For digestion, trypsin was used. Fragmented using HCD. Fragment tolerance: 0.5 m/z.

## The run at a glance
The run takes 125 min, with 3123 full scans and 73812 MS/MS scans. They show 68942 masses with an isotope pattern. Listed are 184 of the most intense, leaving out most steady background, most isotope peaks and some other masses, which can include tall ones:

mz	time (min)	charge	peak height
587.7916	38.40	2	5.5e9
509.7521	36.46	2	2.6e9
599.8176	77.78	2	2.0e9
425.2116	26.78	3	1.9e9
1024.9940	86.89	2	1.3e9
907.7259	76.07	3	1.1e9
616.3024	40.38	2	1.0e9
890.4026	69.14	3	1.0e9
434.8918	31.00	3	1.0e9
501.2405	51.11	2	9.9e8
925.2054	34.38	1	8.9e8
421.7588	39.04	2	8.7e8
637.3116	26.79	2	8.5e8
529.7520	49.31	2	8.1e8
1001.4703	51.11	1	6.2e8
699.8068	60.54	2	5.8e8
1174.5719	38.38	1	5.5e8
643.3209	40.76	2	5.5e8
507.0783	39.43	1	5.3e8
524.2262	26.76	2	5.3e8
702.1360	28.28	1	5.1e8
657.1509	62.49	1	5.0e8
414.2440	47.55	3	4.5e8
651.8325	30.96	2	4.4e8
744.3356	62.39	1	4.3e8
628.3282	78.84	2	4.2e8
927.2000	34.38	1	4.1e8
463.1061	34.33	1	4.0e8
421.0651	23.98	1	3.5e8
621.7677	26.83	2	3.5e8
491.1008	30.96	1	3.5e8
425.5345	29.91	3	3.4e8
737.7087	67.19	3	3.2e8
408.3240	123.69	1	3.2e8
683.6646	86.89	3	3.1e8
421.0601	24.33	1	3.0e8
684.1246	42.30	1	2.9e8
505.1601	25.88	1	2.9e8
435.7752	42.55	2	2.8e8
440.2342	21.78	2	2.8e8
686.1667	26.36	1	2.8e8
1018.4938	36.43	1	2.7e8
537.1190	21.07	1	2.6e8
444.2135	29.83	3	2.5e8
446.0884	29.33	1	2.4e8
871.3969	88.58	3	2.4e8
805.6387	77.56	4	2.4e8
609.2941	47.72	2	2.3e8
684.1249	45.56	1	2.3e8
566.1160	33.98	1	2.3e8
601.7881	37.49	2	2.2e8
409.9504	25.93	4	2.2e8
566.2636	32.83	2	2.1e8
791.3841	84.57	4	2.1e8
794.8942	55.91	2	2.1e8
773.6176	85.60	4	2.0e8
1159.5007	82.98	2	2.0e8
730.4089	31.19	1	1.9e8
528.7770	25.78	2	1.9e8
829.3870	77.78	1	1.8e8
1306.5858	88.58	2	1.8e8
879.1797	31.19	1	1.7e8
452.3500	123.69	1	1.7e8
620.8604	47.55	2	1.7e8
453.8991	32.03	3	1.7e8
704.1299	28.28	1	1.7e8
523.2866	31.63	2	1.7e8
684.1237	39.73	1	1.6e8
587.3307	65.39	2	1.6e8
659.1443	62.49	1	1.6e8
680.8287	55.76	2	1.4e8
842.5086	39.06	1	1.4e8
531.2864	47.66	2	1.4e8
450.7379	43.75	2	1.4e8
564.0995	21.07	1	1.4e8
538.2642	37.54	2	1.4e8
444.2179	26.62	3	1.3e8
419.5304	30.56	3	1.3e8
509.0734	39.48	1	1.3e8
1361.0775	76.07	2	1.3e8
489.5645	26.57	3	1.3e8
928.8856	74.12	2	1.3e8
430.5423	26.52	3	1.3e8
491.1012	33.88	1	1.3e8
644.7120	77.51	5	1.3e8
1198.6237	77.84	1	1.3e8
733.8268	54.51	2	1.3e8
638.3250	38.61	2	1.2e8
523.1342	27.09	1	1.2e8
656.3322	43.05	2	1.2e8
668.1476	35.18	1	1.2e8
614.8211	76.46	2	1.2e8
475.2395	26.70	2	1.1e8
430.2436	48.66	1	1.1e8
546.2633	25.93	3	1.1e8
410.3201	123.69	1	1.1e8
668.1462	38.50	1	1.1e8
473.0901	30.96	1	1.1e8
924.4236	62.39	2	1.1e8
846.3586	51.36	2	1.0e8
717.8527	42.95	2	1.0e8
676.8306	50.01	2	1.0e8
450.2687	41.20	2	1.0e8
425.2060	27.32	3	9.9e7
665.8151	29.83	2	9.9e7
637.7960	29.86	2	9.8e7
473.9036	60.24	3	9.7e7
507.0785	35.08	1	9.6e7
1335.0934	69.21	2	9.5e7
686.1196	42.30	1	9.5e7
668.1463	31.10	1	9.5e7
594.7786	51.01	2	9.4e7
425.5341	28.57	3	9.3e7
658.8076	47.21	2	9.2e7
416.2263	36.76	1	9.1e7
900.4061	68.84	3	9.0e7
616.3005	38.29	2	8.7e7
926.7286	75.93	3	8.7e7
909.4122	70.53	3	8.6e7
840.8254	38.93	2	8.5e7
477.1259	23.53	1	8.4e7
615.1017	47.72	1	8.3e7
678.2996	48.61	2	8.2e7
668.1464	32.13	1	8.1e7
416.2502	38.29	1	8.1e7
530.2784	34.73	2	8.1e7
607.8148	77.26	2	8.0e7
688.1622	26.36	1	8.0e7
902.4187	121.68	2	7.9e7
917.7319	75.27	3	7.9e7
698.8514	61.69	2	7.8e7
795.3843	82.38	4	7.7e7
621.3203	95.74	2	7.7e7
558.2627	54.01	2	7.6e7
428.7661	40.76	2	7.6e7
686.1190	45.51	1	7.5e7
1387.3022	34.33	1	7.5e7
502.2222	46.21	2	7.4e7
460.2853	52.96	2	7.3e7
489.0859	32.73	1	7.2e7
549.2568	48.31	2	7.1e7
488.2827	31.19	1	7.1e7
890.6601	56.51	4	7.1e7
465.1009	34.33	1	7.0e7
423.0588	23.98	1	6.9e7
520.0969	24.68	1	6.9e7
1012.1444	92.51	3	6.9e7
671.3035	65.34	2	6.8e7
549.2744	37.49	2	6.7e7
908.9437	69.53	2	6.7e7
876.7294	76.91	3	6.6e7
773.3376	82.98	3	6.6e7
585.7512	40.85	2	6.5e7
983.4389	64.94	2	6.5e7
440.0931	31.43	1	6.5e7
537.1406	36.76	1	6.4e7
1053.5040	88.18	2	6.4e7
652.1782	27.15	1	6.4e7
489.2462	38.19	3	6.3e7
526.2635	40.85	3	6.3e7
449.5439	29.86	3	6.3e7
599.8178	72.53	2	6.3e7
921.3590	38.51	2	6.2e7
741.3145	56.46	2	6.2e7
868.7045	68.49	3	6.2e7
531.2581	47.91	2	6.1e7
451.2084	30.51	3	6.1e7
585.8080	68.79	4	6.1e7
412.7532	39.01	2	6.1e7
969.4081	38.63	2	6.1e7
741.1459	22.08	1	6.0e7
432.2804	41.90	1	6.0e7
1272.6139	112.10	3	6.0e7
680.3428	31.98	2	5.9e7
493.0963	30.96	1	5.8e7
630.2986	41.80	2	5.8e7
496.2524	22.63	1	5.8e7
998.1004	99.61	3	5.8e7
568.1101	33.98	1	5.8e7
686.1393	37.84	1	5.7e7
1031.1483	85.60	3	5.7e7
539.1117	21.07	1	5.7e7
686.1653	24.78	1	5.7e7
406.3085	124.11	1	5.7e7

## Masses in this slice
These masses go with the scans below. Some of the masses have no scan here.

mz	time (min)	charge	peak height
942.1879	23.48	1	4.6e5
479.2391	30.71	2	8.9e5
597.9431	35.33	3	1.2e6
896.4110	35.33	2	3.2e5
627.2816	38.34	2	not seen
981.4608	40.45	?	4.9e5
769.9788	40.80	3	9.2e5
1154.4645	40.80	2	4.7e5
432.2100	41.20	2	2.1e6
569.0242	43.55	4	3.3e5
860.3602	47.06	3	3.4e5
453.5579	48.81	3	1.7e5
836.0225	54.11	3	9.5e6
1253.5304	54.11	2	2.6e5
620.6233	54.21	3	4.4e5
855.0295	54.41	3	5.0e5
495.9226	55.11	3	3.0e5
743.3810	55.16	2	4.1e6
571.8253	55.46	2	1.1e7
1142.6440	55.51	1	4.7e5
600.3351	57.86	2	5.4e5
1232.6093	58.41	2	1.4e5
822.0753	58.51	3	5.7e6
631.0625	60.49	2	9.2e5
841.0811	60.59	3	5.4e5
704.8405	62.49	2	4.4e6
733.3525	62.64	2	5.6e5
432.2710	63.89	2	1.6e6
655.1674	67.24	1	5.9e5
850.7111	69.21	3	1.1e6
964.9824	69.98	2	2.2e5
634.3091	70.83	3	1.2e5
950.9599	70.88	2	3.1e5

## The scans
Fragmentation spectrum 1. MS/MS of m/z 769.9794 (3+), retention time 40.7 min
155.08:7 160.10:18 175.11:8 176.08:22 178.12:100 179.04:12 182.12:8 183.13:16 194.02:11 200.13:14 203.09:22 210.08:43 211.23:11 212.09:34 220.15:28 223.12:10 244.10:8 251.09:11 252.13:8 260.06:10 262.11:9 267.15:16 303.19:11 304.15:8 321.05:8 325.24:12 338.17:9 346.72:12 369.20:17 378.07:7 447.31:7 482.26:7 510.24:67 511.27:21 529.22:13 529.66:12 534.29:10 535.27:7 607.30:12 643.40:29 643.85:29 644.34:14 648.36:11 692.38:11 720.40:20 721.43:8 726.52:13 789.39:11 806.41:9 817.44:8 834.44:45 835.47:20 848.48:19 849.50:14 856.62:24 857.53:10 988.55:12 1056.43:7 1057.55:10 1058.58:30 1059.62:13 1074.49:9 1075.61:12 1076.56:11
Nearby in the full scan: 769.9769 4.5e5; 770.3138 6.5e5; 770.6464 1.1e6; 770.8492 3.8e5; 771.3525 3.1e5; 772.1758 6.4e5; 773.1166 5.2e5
Suggested sequence: HEENPINPGVDQC(+57.02)C(+57.02)TSSYSN (highly likely)
Fragment annotation:
510.24  b4
834.44  b7
220.15  y2
203.09  y2-NH3
511.27  b4 13C
835.47  b7 13C
720.40  b6
267.15  b2
607.30  b5
988.55  b9
692.38  a6
806.41  a7
721.43  b6 13C
378.07  b3-H2O
482.26  a4

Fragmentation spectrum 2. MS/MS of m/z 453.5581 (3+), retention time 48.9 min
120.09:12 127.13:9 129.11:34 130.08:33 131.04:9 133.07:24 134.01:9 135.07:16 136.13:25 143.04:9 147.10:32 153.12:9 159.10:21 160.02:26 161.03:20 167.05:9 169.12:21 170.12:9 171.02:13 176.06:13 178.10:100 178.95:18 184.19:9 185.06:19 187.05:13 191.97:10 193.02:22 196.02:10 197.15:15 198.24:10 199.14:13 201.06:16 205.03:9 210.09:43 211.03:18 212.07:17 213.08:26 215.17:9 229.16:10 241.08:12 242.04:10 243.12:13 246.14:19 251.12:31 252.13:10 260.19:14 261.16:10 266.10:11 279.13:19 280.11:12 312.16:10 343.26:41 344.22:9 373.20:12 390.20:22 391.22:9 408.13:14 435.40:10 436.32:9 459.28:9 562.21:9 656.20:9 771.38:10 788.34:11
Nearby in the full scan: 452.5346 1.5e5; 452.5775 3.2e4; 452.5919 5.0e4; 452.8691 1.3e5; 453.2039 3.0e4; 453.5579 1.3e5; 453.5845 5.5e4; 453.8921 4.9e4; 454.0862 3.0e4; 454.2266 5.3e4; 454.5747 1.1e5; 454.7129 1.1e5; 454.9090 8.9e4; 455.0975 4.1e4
Suggested sequence: KEDWNDIDPVK (almost certain)
Fragment annotation:
343.26  y3
129.11  y1-H2O
147.10  y1
159.10  imm W
246.14  y2
373.20  b3
241.08  b2-NH3
788.34  b6

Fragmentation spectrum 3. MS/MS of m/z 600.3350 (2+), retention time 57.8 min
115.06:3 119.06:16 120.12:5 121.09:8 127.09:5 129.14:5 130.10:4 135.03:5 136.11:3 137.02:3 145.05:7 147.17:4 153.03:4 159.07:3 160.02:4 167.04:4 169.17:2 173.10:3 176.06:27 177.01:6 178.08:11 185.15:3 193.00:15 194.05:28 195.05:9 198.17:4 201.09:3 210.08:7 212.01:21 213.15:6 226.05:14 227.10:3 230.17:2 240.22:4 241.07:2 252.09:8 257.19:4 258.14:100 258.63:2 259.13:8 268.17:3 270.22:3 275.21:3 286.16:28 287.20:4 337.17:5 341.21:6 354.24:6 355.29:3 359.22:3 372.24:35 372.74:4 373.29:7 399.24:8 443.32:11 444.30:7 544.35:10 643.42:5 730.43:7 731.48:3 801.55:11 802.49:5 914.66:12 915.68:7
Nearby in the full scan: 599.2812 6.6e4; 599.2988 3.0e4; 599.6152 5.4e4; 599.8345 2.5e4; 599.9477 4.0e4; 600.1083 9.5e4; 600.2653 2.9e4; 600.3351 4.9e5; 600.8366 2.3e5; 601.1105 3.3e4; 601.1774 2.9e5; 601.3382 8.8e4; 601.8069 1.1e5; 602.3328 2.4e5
Suggested sequence: (+57.02)-DLLASVTAPQK (more likely than not); alternatively D(+57.02)LLASVTAPQK (less likely)
These differ only in where the modification sits.
Fragment annotation (best match):
258.14  a2
372.24  y3
286.16  b2
914.66  y9
443.32  y4
801.55  y8
544.35  y5
399.24  b3
145.05  a1
915.68  y9 13C
730.43  y7
354.24  y3-H2O
643.42  y6
802.49  y8 13C
129.14  y1-H2O
147.17  y1
257.19  y2-H2O
173.10  b1
268.17  b2-H2O
731.48  y7 13C
275.21  y2

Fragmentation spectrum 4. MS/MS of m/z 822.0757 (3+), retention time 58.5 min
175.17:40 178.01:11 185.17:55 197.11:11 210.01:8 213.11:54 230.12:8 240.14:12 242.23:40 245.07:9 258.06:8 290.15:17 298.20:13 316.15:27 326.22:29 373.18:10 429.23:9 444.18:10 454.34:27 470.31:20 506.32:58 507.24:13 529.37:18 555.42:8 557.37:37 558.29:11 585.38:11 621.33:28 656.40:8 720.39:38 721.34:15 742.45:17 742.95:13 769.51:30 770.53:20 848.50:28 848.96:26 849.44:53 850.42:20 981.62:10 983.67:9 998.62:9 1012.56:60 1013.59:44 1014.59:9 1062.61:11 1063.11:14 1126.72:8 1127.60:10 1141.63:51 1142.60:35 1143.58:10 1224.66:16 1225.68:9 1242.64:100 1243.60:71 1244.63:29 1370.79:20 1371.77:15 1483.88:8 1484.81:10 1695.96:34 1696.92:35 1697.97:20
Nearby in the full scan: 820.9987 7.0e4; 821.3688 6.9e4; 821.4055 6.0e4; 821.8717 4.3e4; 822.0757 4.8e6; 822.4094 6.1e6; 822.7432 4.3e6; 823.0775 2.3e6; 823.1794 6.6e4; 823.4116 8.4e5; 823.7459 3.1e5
Suggested sequence: VLKEDALPDLKTEYEVDSEDR (almost certain)
Fragment annotation:
1242.64  y10
1243.60  y10 13C
1012.56  y8
506.32  y4
185.17  a2
213.11  b2
849.44  y7
1141.63  y9
1013.59  y8 13C
175.17  y1
720.39  y6
557.37  a5
1142.60  y9 13C
1696.92  y14 13C
1695.96  y14
769.51  b7
621.33  y5
848.50  y14^2+ or b8-H2O
850.42  y7 13C
1370.79  y11
470.31  b4
290.15  y2
742.45  y12^2+
1371.77  y11 13C
721.34  y6 13C
507.24  y4 13C
1062.61  y18^2+
585.38  b5
981.62  b9
210.01  y3^2+
1126.72  y19^2+
656.40  b6
1483.88  y12

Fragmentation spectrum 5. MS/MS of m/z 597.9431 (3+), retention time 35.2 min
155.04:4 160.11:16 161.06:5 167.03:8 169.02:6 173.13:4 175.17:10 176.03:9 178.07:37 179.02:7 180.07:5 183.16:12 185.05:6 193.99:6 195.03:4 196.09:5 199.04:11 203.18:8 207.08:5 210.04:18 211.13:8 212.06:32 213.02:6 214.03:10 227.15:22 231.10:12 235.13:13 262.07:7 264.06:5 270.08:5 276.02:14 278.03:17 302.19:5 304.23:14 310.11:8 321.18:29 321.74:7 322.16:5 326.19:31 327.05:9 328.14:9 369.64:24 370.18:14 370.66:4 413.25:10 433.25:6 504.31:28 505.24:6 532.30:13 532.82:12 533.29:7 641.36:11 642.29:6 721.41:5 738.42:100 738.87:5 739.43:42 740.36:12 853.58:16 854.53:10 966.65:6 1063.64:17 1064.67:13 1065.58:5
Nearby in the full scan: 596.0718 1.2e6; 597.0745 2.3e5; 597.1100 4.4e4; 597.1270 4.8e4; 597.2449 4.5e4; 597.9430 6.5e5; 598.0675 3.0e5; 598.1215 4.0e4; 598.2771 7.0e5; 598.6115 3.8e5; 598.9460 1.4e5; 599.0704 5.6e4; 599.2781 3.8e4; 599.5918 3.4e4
Suggested sequence: GGPETEASPLDPHAEER (almost certain)
Fragment annotation:
738.42  y6
212.06  b3
321.18  y5^2+
504.31  y4
369.64  y6^2+
1063.64  y9
853.58  y7
304.23  y2
1064.67  y9 13C
532.30  y9^2+
641.36  y5
854.53  y7 13C
175.17  y1
505.24  y4 13C
433.25  y3
966.65  y8
721.41  y6-NH3

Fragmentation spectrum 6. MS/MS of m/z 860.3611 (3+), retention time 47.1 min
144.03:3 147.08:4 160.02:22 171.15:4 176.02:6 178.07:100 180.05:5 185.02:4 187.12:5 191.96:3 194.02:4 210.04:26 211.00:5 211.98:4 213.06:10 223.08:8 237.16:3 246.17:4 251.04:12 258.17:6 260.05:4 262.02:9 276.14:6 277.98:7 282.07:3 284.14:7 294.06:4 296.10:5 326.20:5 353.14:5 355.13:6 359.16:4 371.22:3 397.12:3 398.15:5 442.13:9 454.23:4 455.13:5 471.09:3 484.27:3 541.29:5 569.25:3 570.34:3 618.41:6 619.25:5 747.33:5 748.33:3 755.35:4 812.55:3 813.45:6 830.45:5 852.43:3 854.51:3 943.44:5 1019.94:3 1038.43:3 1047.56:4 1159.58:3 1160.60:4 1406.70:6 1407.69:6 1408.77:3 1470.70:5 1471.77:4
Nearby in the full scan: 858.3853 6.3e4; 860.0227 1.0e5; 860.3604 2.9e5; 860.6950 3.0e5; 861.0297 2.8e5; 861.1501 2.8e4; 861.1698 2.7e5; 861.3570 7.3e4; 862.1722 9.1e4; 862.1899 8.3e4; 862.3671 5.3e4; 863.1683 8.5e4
Suggested sequence: (+57.02)-TPDAVDGC(+57.02)HVSC(+57.02)SELM(+15.99)ENDIEK (less likely)
Fragment annotation:
442.13  b4
258.17  y2-H2O
618.41  y5
276.14  y2
1470.70  y12
747.33  y6
353.14  b3-H2O
541.29  b5
1471.77  y12 13C
147.08  y1
1019.94  y17^2+
1038.43  b18^2+
748.33  y6 13C

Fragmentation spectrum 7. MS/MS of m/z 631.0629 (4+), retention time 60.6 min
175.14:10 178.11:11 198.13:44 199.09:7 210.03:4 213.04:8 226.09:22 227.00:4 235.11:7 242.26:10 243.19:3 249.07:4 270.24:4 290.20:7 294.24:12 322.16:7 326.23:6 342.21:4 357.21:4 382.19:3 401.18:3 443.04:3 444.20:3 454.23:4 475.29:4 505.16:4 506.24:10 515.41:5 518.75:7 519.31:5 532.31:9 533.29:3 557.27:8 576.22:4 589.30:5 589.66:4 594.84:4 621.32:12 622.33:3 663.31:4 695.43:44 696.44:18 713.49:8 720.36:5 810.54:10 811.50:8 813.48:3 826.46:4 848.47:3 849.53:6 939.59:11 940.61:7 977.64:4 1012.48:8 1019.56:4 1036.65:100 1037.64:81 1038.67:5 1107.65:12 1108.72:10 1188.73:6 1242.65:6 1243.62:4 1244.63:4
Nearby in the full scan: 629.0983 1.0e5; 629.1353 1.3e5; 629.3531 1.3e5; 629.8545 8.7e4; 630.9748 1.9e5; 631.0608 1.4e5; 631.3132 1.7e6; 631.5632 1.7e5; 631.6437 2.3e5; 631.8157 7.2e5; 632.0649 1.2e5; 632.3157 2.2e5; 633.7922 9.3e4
Against scan 4, this peptide measures about 57.02 Da heavier. Recurring here: scan 4's y1, y2, y4, y5, y6, y7, y8 and y10. Moved by the same mass: that scan's b2 to 270.24, b6 to 713.49, b7 to 826.46.
Suggested sequence: (+57.02)-VLKEDALPDLKTEYEVDSEDR (more likely than not)
Fragment annotation:
695.43  b6-H2O
621.32  y5
1107.65  b19-H2O^2+
175.14  y1
506.24  y4
242.26  a2
713.49  b6
1012.48  y8
290.20  y2
849.53  y7
1242.65  y10
720.36  y6
826.46  b7
1243.62  y10 13C
270.24  b2
357.21  b6^2+
622.33  y5 13C
401.18  y3-H2O
848.47  y14^2+

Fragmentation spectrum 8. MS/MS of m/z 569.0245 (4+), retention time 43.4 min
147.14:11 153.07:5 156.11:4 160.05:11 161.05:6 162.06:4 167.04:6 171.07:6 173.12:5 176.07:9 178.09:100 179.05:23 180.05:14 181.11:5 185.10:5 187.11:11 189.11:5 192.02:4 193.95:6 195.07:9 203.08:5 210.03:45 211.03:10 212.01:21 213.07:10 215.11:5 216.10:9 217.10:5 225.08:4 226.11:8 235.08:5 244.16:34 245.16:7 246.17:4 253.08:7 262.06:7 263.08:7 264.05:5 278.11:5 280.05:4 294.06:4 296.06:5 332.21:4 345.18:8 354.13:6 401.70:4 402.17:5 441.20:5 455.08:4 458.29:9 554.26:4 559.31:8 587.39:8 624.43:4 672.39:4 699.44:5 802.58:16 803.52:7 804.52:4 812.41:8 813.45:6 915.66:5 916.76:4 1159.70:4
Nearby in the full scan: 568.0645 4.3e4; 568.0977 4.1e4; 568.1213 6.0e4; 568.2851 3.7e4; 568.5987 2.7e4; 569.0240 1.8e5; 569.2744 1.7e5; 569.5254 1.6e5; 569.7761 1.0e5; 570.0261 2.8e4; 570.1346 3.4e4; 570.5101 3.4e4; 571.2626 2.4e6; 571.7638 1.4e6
Suggested sequence: LTDHSEETNSDELSKELTPK (almost certain)
Fragment annotation:
244.16  y2
802.58  y7
147.14  y1
187.11  a2
458.29  y4
226.11  y2-H2O
812.41  b7
587.39  y5
345.18  y3
803.52  y7 13C
215.11  b2
915.66  y8
173.12  y3^2+
554.26  b5
1159.70  y10
916.76  y8 13C

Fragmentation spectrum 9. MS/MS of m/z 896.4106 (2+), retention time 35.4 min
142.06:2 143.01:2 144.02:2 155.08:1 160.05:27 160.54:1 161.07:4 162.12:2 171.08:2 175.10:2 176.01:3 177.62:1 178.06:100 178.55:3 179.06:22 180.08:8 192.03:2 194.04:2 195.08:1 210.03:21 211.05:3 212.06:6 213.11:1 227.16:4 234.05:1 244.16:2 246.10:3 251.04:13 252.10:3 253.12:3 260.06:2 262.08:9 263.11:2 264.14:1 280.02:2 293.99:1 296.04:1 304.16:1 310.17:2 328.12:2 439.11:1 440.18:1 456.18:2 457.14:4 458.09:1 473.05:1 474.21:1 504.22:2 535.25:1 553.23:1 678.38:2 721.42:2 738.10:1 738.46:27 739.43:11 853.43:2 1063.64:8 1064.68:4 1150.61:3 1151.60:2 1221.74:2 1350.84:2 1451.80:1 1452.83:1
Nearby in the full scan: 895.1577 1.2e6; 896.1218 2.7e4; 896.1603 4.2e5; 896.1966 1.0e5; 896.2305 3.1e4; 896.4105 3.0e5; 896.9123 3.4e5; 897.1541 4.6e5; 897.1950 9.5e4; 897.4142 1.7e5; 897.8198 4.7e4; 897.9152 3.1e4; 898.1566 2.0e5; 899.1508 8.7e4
Same neutral mass as scan 5, at another charge and at about the same time. Recurring here: that scan's b3, y6, y7 and y9.
Suggested sequence: GGPETEASPLDPHAEER (highly likely)
Fragment annotation:
738.46  y6
739.43  y6 13C
1063.64  y9
212.06  b3
1064.68  y9 13C
1150.61  y10
1221.74  y11
1151.60  b12
194.04  b3-H2O
1350.84  y12
853.43  y7

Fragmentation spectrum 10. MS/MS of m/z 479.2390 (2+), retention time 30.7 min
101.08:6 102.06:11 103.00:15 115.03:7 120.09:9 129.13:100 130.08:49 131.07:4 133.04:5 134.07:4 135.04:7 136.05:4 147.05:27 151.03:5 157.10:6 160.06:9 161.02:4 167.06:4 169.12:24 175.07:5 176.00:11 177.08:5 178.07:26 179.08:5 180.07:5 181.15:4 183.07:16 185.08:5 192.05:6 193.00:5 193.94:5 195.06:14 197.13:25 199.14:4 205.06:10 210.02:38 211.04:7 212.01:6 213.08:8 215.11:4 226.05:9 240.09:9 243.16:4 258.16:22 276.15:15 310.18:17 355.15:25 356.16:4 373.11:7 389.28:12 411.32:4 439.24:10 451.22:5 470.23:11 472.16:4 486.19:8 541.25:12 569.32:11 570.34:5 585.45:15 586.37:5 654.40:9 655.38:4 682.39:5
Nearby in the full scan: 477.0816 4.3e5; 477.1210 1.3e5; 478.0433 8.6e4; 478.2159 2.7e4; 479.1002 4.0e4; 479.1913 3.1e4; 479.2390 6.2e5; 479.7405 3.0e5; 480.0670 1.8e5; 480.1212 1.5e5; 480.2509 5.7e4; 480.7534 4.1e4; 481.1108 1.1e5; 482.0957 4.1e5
Suggested sequence: NIQYYEK (less likely); alternatively QVEMPPEK (less likely)
The evidence is split between these peptides.
Fragment annotation (best match):
129.13  y1-H2O
210.02  b2-H2O
147.05  y1
258.16  y2-H2O
276.15  y2
470.23  precursor-H2O^2+
439.24  y3
682.39  b5

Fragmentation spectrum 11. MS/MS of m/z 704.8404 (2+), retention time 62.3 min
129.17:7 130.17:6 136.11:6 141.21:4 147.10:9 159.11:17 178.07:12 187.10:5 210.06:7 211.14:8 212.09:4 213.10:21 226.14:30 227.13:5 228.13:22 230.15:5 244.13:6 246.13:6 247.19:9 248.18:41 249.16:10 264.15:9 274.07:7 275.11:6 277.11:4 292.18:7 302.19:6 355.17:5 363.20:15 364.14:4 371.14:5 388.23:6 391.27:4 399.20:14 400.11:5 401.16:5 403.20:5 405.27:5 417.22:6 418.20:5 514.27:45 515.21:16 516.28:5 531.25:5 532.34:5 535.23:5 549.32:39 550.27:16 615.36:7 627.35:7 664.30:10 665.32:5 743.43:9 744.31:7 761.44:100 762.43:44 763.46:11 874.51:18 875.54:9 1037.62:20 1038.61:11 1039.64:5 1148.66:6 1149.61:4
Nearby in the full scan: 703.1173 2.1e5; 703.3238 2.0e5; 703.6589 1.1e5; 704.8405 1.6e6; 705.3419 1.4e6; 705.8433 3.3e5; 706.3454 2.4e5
Suggested sequence: GSVQYLPDWDTK (almost certain)
Fragment annotation:
761.44  y6
762.43  y6 13C
248.18  y2
549.32  y4
226.14  b3-H2O
1037.62  y8
874.51  y7
159.11  imm W
550.27  y4 13C
363.20  y3
1038.61  y8 13C
664.30  y5
875.54  y7 13C
743.43  y6-H2O
147.10  y1
129.17  y1-H2O
244.13  b3
136.11  imm Y
1148.66  y9-NH3
531.25  y4-H2O
355.17  b4-NH3
230.15  y2-H2O
665.32  y5 13C
535.23  b5
364.14  y3 13C
1149.61  y9-NH3 13C

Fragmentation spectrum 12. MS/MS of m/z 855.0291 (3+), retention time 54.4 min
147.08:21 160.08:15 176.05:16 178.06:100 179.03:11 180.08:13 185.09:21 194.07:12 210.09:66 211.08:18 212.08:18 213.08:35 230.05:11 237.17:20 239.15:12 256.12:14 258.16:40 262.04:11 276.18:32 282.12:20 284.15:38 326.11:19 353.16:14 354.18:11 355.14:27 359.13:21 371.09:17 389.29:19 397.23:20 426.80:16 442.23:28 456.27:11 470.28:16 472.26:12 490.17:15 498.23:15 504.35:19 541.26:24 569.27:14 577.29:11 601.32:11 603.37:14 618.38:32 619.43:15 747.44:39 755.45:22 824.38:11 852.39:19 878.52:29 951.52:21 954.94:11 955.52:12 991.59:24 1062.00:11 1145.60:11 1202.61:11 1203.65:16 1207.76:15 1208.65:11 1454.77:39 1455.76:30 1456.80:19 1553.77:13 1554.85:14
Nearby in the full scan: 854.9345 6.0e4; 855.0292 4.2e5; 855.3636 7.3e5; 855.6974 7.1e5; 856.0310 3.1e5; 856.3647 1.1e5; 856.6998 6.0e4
Suggested sequence: (+57.02)-TPDAVDGC(+57.02)HVSC(+57.02)SELMENDIEK (highly likely)
Fragment annotation:
747.44  y6
1454.77  y12
618.38  y5
276.18  y2
1455.76  y12 13C
878.52  y7
442.23  b4
991.59  y8
541.26  b5
147.08  y1
504.35  y4
389.29  y3
371.09  b3
1207.76  y10
619.43  y5 13C
1554.85  y13 13C
353.16  b3-H2O
256.12  b2
1553.77  y13
601.32  y5-NH3
1145.60  y20-H2O^2+
1208.65  y10 13C

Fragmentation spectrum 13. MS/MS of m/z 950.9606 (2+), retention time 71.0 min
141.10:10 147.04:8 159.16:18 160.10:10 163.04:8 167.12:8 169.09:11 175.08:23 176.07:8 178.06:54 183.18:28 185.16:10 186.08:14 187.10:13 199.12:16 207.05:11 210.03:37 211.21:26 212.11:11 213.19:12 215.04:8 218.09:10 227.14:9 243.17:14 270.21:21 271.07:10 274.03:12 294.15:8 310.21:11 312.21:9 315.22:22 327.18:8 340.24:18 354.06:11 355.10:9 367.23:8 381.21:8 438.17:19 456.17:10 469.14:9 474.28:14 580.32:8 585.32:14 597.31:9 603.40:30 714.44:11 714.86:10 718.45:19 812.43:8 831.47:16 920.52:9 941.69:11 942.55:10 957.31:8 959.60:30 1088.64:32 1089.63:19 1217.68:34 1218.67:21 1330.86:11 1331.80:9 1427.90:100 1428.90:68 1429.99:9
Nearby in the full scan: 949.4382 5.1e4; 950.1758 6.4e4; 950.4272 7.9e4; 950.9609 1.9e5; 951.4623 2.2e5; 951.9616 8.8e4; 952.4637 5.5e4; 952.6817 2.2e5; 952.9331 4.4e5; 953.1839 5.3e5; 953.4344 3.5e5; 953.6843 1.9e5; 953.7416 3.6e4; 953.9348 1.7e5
Suggested sequence: GTEGEPLEEQLDESLVR (almost certain)
Fragment annotation:
1427.90  y12
1428.90  y12 13C
1217.68  y10
1088.64  y9
603.40  y5
959.60  y8
175.08  y1
270.21  b3-H2O
1218.67  y10 13C
1089.63  y9 13C
718.45  y6
159.16  b2
831.47  y7
474.28  b5 or y4
585.32  y5-H2O
714.44  y12^2+
1330.86  y11
456.17  b5-H2O
141.10  b2-H2O
1331.80  y11 13C
327.18  b4-H2O

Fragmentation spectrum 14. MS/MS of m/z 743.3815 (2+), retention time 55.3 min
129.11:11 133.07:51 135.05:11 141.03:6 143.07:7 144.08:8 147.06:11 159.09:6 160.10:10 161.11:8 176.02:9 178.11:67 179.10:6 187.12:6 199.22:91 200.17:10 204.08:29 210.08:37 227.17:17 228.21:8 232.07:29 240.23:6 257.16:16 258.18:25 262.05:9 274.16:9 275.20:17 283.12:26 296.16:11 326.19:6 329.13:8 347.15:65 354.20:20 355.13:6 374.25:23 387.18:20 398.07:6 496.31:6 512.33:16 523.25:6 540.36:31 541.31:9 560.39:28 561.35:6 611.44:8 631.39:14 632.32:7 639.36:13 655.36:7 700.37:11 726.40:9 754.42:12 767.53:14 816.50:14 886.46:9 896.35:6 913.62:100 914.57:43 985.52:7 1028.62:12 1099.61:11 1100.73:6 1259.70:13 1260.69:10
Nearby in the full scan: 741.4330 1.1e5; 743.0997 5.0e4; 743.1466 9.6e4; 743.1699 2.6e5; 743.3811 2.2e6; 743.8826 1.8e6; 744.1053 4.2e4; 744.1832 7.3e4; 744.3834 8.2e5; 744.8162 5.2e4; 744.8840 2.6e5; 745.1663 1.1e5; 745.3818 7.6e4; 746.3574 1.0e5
Suggested sequence: LIC(+57.02)ADPGQAWVQK (almost certain)
Fragment annotation:
913.62  y8
199.22  a2
914.57  y8 13C
560.39  y4
258.18  y2-NH3
374.25  y3
387.18  b3
275.20  y2
227.17  b2
257.16  y2-H2O
631.39  y5
816.50  y7
1259.70  y11
1028.62  y9
147.06  y1
129.11  y1-H2O
1099.61  y10
1260.69  y11 13C
632.32  y5 13C
561.35  y4 13C
159.09  imm W
1100.73  y10 13C

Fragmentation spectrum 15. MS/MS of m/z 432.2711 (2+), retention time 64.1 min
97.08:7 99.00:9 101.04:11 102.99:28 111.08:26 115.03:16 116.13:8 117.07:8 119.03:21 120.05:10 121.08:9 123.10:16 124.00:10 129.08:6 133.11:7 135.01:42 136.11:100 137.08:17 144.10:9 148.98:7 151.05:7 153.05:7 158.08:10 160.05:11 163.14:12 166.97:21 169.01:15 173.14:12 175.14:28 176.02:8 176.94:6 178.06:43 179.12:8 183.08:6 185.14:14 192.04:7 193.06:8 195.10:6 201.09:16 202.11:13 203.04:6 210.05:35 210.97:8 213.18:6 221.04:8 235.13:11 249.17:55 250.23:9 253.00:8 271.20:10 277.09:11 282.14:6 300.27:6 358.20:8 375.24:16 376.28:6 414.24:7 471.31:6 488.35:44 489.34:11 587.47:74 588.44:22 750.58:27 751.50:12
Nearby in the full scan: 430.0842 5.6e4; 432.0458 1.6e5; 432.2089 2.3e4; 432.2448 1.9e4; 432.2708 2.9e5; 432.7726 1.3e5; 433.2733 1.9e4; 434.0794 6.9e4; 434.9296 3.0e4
Suggested sequence: YLVVLTR (less likely)
Fragment annotation:
587.47  y5
249.17  a2
488.35  y4
175.14  y1
277.09  b2
489.34  y4 13C
158.08  y1-NH3
358.20  b3-H2O
471.31  y4-NH3

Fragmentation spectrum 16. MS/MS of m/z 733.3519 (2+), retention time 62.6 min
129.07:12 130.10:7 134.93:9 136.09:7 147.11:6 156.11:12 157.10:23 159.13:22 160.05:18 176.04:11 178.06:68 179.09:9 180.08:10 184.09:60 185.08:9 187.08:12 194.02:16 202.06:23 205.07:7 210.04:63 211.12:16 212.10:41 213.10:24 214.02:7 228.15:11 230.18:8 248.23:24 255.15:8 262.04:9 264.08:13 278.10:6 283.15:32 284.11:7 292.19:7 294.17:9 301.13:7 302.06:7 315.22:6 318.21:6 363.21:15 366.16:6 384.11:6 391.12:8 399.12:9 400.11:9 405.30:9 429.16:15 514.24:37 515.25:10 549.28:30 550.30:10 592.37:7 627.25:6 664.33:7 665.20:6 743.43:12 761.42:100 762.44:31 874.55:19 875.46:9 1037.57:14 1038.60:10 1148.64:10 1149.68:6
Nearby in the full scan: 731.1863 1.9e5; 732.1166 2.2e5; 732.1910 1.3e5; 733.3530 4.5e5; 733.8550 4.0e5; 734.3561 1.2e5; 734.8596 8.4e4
Compared with scan 11, this peptide measures about 57.02 Da heavier. Recurring here: that scan's y1, y2, y3, y4, y5, y6, y7 and y8. Moved by the same mass: that scan's b3 to 301.13, b5 to 592.37.
Suggested sequence: (+57.02)-GSVQYLPDWDTK (more likely than not)
Fragment annotation:
761.42  y6
184.09  b2-H2O
283.15  b3-H2O
762.44  y6 13C
549.28  y4
248.23  y2
202.06  b2
159.13  imm W
874.55  y7
363.21  y3
429.16  b4
1037.57  y8
129.07  y1-H2O
743.43  y6-H2O
1148.64  y9-NH3
550.30  y4 13C
1038.60  y8 13C
875.46  y7 13C
230.18  y2-H2O
664.33  y5
592.37  b5
301.13  b3
1149.68  y9-NH3 13C
147.11  y1

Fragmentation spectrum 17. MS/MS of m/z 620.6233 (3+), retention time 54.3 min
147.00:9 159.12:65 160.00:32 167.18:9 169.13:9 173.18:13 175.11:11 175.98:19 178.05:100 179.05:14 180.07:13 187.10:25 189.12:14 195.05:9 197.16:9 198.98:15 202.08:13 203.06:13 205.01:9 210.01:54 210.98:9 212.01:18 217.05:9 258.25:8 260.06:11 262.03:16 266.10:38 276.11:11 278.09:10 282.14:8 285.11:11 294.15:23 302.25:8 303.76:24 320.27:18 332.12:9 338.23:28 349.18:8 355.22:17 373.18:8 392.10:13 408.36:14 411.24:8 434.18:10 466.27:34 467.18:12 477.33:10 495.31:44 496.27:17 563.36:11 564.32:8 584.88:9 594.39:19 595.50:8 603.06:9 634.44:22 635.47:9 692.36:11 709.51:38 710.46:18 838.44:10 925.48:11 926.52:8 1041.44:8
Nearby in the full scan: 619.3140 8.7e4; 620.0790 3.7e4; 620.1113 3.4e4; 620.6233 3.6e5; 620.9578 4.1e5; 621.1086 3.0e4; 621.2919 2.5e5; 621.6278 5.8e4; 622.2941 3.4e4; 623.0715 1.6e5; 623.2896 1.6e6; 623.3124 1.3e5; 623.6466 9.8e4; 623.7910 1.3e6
Suggested sequence: SIHQPAWDSEDVSNFK (almost certain)
Fragment annotation:
159.12  imm W
495.31  y4
709.51  y6
466.27  b4
338.23  b3
294.15  y2
634.44  b6
594.39  y5
710.46  y6 13C
320.27  b3-H2O
496.27  y4 13C
355.22  y6^2+
408.36  y3
173.18  a2
467.18  b4 13C
563.36  b5
925.48  y8
692.36  y6-NH3
838.44  y7
477.33  y4-H2O
635.47  b6 13C
595.50  y5 13C
282.14  b5^2+

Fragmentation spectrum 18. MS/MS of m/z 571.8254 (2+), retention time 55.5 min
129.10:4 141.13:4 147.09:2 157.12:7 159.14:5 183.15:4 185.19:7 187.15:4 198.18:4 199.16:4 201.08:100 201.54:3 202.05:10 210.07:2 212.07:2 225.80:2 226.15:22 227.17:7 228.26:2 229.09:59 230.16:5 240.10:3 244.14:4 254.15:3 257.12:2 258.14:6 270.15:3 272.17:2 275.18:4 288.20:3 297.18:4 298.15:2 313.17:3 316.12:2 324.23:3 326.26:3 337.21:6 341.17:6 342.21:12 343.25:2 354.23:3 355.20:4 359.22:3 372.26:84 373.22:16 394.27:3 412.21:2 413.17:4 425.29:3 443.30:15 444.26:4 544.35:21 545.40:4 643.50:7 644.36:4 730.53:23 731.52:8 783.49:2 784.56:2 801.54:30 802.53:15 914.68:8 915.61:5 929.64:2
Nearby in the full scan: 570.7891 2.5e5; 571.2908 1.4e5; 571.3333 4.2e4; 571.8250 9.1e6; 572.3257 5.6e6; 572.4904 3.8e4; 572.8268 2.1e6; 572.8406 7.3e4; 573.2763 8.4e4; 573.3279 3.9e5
Suggested sequence: DLLASVTAPQK (almost certain)
Fragment annotation:
201.08  a2
372.26  y3
229.09  b2
801.54  y8
730.53  y7
544.35  y5
373.22  y3 13C
443.30  y4
802.53  y8 13C
342.21  b3
731.52  y7 13C
914.68  y9
643.50  y6
258.14  y2-NH3
915.61  y9 13C
545.40  y5 13C
355.20  y3-NH3
444.26  y4 13C
129.10  y1-H2O
275.18  y2
644.36  y6 13C
354.23  y3-H2O
324.23  b3-H2O
425.29  y4-H2O
147.09  y1
783.49  y8-H2O

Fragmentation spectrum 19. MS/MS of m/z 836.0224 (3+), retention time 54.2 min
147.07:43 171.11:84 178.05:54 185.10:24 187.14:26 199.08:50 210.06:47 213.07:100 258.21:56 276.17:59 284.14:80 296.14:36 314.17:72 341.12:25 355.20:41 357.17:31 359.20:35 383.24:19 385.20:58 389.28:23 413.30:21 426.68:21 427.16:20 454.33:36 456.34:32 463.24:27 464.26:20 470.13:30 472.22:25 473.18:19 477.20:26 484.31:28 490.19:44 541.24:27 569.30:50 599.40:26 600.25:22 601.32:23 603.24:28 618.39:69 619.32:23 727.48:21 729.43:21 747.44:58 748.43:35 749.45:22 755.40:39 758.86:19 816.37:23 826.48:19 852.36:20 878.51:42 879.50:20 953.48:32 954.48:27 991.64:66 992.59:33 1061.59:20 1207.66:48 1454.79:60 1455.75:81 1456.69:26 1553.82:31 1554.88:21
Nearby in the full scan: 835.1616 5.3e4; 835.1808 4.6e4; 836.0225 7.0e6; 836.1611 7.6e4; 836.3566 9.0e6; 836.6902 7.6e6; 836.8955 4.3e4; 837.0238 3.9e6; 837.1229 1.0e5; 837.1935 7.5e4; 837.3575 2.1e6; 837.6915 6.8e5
Compared with scan 12, this peptide measures about 57.02 Da lighter. Recurring here: that scan's y3, y5, y6, y7, y8, y10, y12 and y13. Shifted by that mass: that scan's b2 to 199.08, b3 to 314.17, b4 to 385.20, b5 to 484.31.
Suggested sequence: TPDAVDGC(+57.02)HVSC(+57.02)SELMENDIEK (almost certain)
Fragment annotation:
171.11  a2
314.17  b3
618.39  y5
991.64  y8
1454.79  y12
276.17  y2
385.20  b4
747.44  y6
199.08  b2
1207.66  y10
147.07  y1
878.51  y7
748.43  y6 13C
992.59  y8 13C
953.48  b9
1553.82  y13
484.31  b5
477.20  b9^2+
599.40  b6
816.37  b8
601.32  y5-NH3
389.28  y3
619.32  y5 13C
729.43  y6-H2O
1554.88  y13 13C
1061.59  y18^2+
879.50  y7 13C

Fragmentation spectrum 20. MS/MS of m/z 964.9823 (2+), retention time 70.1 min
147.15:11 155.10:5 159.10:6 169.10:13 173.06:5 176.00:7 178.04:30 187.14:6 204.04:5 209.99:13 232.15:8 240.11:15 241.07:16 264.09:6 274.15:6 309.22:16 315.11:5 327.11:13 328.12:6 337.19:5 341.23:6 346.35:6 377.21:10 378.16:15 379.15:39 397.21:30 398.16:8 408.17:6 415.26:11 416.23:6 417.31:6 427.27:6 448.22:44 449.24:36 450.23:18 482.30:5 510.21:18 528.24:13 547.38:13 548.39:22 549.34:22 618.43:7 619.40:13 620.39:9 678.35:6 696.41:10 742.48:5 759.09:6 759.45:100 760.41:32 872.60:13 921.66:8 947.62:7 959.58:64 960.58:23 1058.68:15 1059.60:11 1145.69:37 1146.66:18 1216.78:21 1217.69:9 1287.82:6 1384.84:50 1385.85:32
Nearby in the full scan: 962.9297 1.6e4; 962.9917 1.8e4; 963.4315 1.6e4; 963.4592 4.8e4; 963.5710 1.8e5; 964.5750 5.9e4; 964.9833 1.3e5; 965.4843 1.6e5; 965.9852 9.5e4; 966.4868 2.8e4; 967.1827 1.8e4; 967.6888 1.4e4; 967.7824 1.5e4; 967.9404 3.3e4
Suggested sequence: QESSLPAASVSLPVDSEGR (almost certain)
Fragment annotation:
759.45  y7
959.58  y9
1384.84  y14
448.22  y4
1145.69  y11
1385.85  y14 13C
760.41  y7 13C
960.58  y9 13C
1216.78  y12
1146.66  y11 13C
241.07  b2-NH3
240.11  b2-H2O
1058.68  y10
327.11  b3-H2O
528.24  b5-NH3
872.60  y8
415.26  b4-NH3
1059.60  y10 13C
696.41  b7-NH3
1217.69  y12 13C
232.15  y2
1287.82  y13
742.48  y7-NH3

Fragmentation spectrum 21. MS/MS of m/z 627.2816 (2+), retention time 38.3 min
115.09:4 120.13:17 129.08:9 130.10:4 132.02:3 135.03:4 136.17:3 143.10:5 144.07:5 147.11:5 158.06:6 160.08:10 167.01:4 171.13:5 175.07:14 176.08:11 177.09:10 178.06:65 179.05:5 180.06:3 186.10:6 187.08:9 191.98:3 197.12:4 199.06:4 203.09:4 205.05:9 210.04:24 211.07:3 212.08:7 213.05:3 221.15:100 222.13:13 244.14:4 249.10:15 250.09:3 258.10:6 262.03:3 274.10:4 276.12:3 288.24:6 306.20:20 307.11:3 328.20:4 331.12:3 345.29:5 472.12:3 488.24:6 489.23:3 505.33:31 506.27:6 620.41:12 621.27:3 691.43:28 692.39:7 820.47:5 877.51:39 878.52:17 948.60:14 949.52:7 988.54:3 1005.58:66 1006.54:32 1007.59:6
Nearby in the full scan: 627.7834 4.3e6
Suggested sequence: TFGAGEADC(+57.02)GLR (almost certain)
Fragment annotation:
221.15  a2
1005.58  y10
877.51  y8
1006.54  y10 13C
505.33  y4
691.43  y6
306.20  b3
120.13  imm F
878.52  y8 13C
249.10  b2
175.07  y1
948.60  y9
620.41  y5
692.39  y6 13C
949.52  y9 13C
506.27  y4 13C
488.24  y4-NH3
820.47  y7
345.29  y3
328.20  y3-NH3
988.54  y10-NH3
621.27  y5 13C

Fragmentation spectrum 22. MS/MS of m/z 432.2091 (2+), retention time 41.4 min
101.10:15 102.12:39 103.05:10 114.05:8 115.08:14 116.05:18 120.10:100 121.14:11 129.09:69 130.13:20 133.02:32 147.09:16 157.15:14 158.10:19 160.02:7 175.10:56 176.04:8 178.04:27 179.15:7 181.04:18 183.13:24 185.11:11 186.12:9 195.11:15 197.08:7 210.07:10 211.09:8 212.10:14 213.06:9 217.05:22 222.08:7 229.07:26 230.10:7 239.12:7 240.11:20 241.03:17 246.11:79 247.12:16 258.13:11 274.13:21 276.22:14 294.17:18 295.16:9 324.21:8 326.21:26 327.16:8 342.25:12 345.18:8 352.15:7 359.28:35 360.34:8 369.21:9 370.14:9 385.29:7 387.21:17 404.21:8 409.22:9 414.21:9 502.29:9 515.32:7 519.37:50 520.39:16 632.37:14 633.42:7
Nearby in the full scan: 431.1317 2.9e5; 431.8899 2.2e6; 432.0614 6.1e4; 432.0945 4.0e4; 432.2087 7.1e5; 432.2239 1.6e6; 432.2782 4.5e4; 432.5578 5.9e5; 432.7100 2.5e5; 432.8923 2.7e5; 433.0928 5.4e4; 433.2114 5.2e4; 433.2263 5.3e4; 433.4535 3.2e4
Suggested sequence: TDKSSASAP (less likely); alternatively DPEIDFK (less likely)
The evidence is split between these peptides.
Fragment annotation (best match):
519.37  y6
217.05  b2
274.13  y3
116.05  y1
520.39  y6 13C
414.21  b4-H2O or y5-H2O
324.21  y7^2+

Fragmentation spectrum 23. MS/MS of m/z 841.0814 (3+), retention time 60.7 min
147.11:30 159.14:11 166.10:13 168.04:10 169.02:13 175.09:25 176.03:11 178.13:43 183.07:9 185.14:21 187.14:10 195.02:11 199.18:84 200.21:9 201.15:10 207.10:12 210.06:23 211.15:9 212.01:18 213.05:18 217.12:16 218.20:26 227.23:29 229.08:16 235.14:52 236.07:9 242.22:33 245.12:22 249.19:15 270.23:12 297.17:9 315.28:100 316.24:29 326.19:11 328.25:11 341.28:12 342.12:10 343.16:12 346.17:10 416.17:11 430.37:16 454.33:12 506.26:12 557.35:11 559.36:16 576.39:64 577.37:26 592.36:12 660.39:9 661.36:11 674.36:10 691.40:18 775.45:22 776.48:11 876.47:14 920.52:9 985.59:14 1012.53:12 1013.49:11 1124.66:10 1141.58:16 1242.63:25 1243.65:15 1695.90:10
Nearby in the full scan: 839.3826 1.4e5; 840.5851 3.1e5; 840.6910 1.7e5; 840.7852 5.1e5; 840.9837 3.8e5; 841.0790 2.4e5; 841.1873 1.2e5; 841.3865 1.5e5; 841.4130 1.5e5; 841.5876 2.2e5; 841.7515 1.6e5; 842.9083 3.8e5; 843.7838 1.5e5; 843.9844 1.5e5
Suggested sequence: unknown

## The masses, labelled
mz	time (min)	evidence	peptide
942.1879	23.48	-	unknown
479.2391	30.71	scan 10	NIQYYEK (only a guess)
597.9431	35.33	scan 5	GGPETEASPLDPHAEER
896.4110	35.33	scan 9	GGPETEASPLDPHAEER
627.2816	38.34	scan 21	TFGAGEADC(+57.02)GLR
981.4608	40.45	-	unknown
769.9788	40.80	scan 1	HEENPINPGVDQC(+57.02)C(+57.02)TSSYSN
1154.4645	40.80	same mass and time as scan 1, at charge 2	HEENPINPGVDQC(+57.02)C(+57.02)TSSYSN
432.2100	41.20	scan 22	TDKSSASAP (only a guess)
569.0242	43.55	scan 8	LTDHSEETNSDELSKELTPK
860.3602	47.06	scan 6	(+57.02)-TPDAVDGC(+57.02)HVSC(+57.02)SELM(+15.99)ENDIEK (only a guess)
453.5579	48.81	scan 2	KEDWNDIDPVK
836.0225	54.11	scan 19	TPDAVDGC(+57.02)HVSC(+57.02)SELMENDIEK
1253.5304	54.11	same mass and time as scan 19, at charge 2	TPDAVDGC(+57.02)HVSC(+57.02)SELMENDIEK
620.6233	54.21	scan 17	SIHQPAWDSEDVSNFK
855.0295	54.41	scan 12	(+57.02)-TPDAVDGC(+57.02)HVSC(+57.02)SELMENDIEK
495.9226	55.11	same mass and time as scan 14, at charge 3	LIC(+57.02)ADPGQAWVQK
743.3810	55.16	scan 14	LIC(+57.02)ADPGQAWVQK
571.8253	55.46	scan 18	DLLASVTAPQK
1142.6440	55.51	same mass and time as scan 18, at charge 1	DLLASVTAPQK
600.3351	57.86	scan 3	(+57.02)-DLLASVTAPQK (site uncertain)
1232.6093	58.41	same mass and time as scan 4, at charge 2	VLKEDALPDLKTEYEVDSEDR
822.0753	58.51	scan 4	VLKEDALPDLKTEYEVDSEDR
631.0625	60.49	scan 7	(+57.02)-VLKEDALPDLKTEYEVDSEDR (uncertain)
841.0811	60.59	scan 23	unknown
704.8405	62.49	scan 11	GSVQYLPDWDTK
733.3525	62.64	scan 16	(+57.02)-GSVQYLPDWDTK (uncertain)
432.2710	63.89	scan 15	YLVVLTR (only a guess)
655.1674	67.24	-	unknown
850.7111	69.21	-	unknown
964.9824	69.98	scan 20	QESSLPAASVSLPVDSEGR
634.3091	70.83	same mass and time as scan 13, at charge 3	GTEGEPLEEQLDESLVR
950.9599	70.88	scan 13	GTEGEPLEEQLDESLVR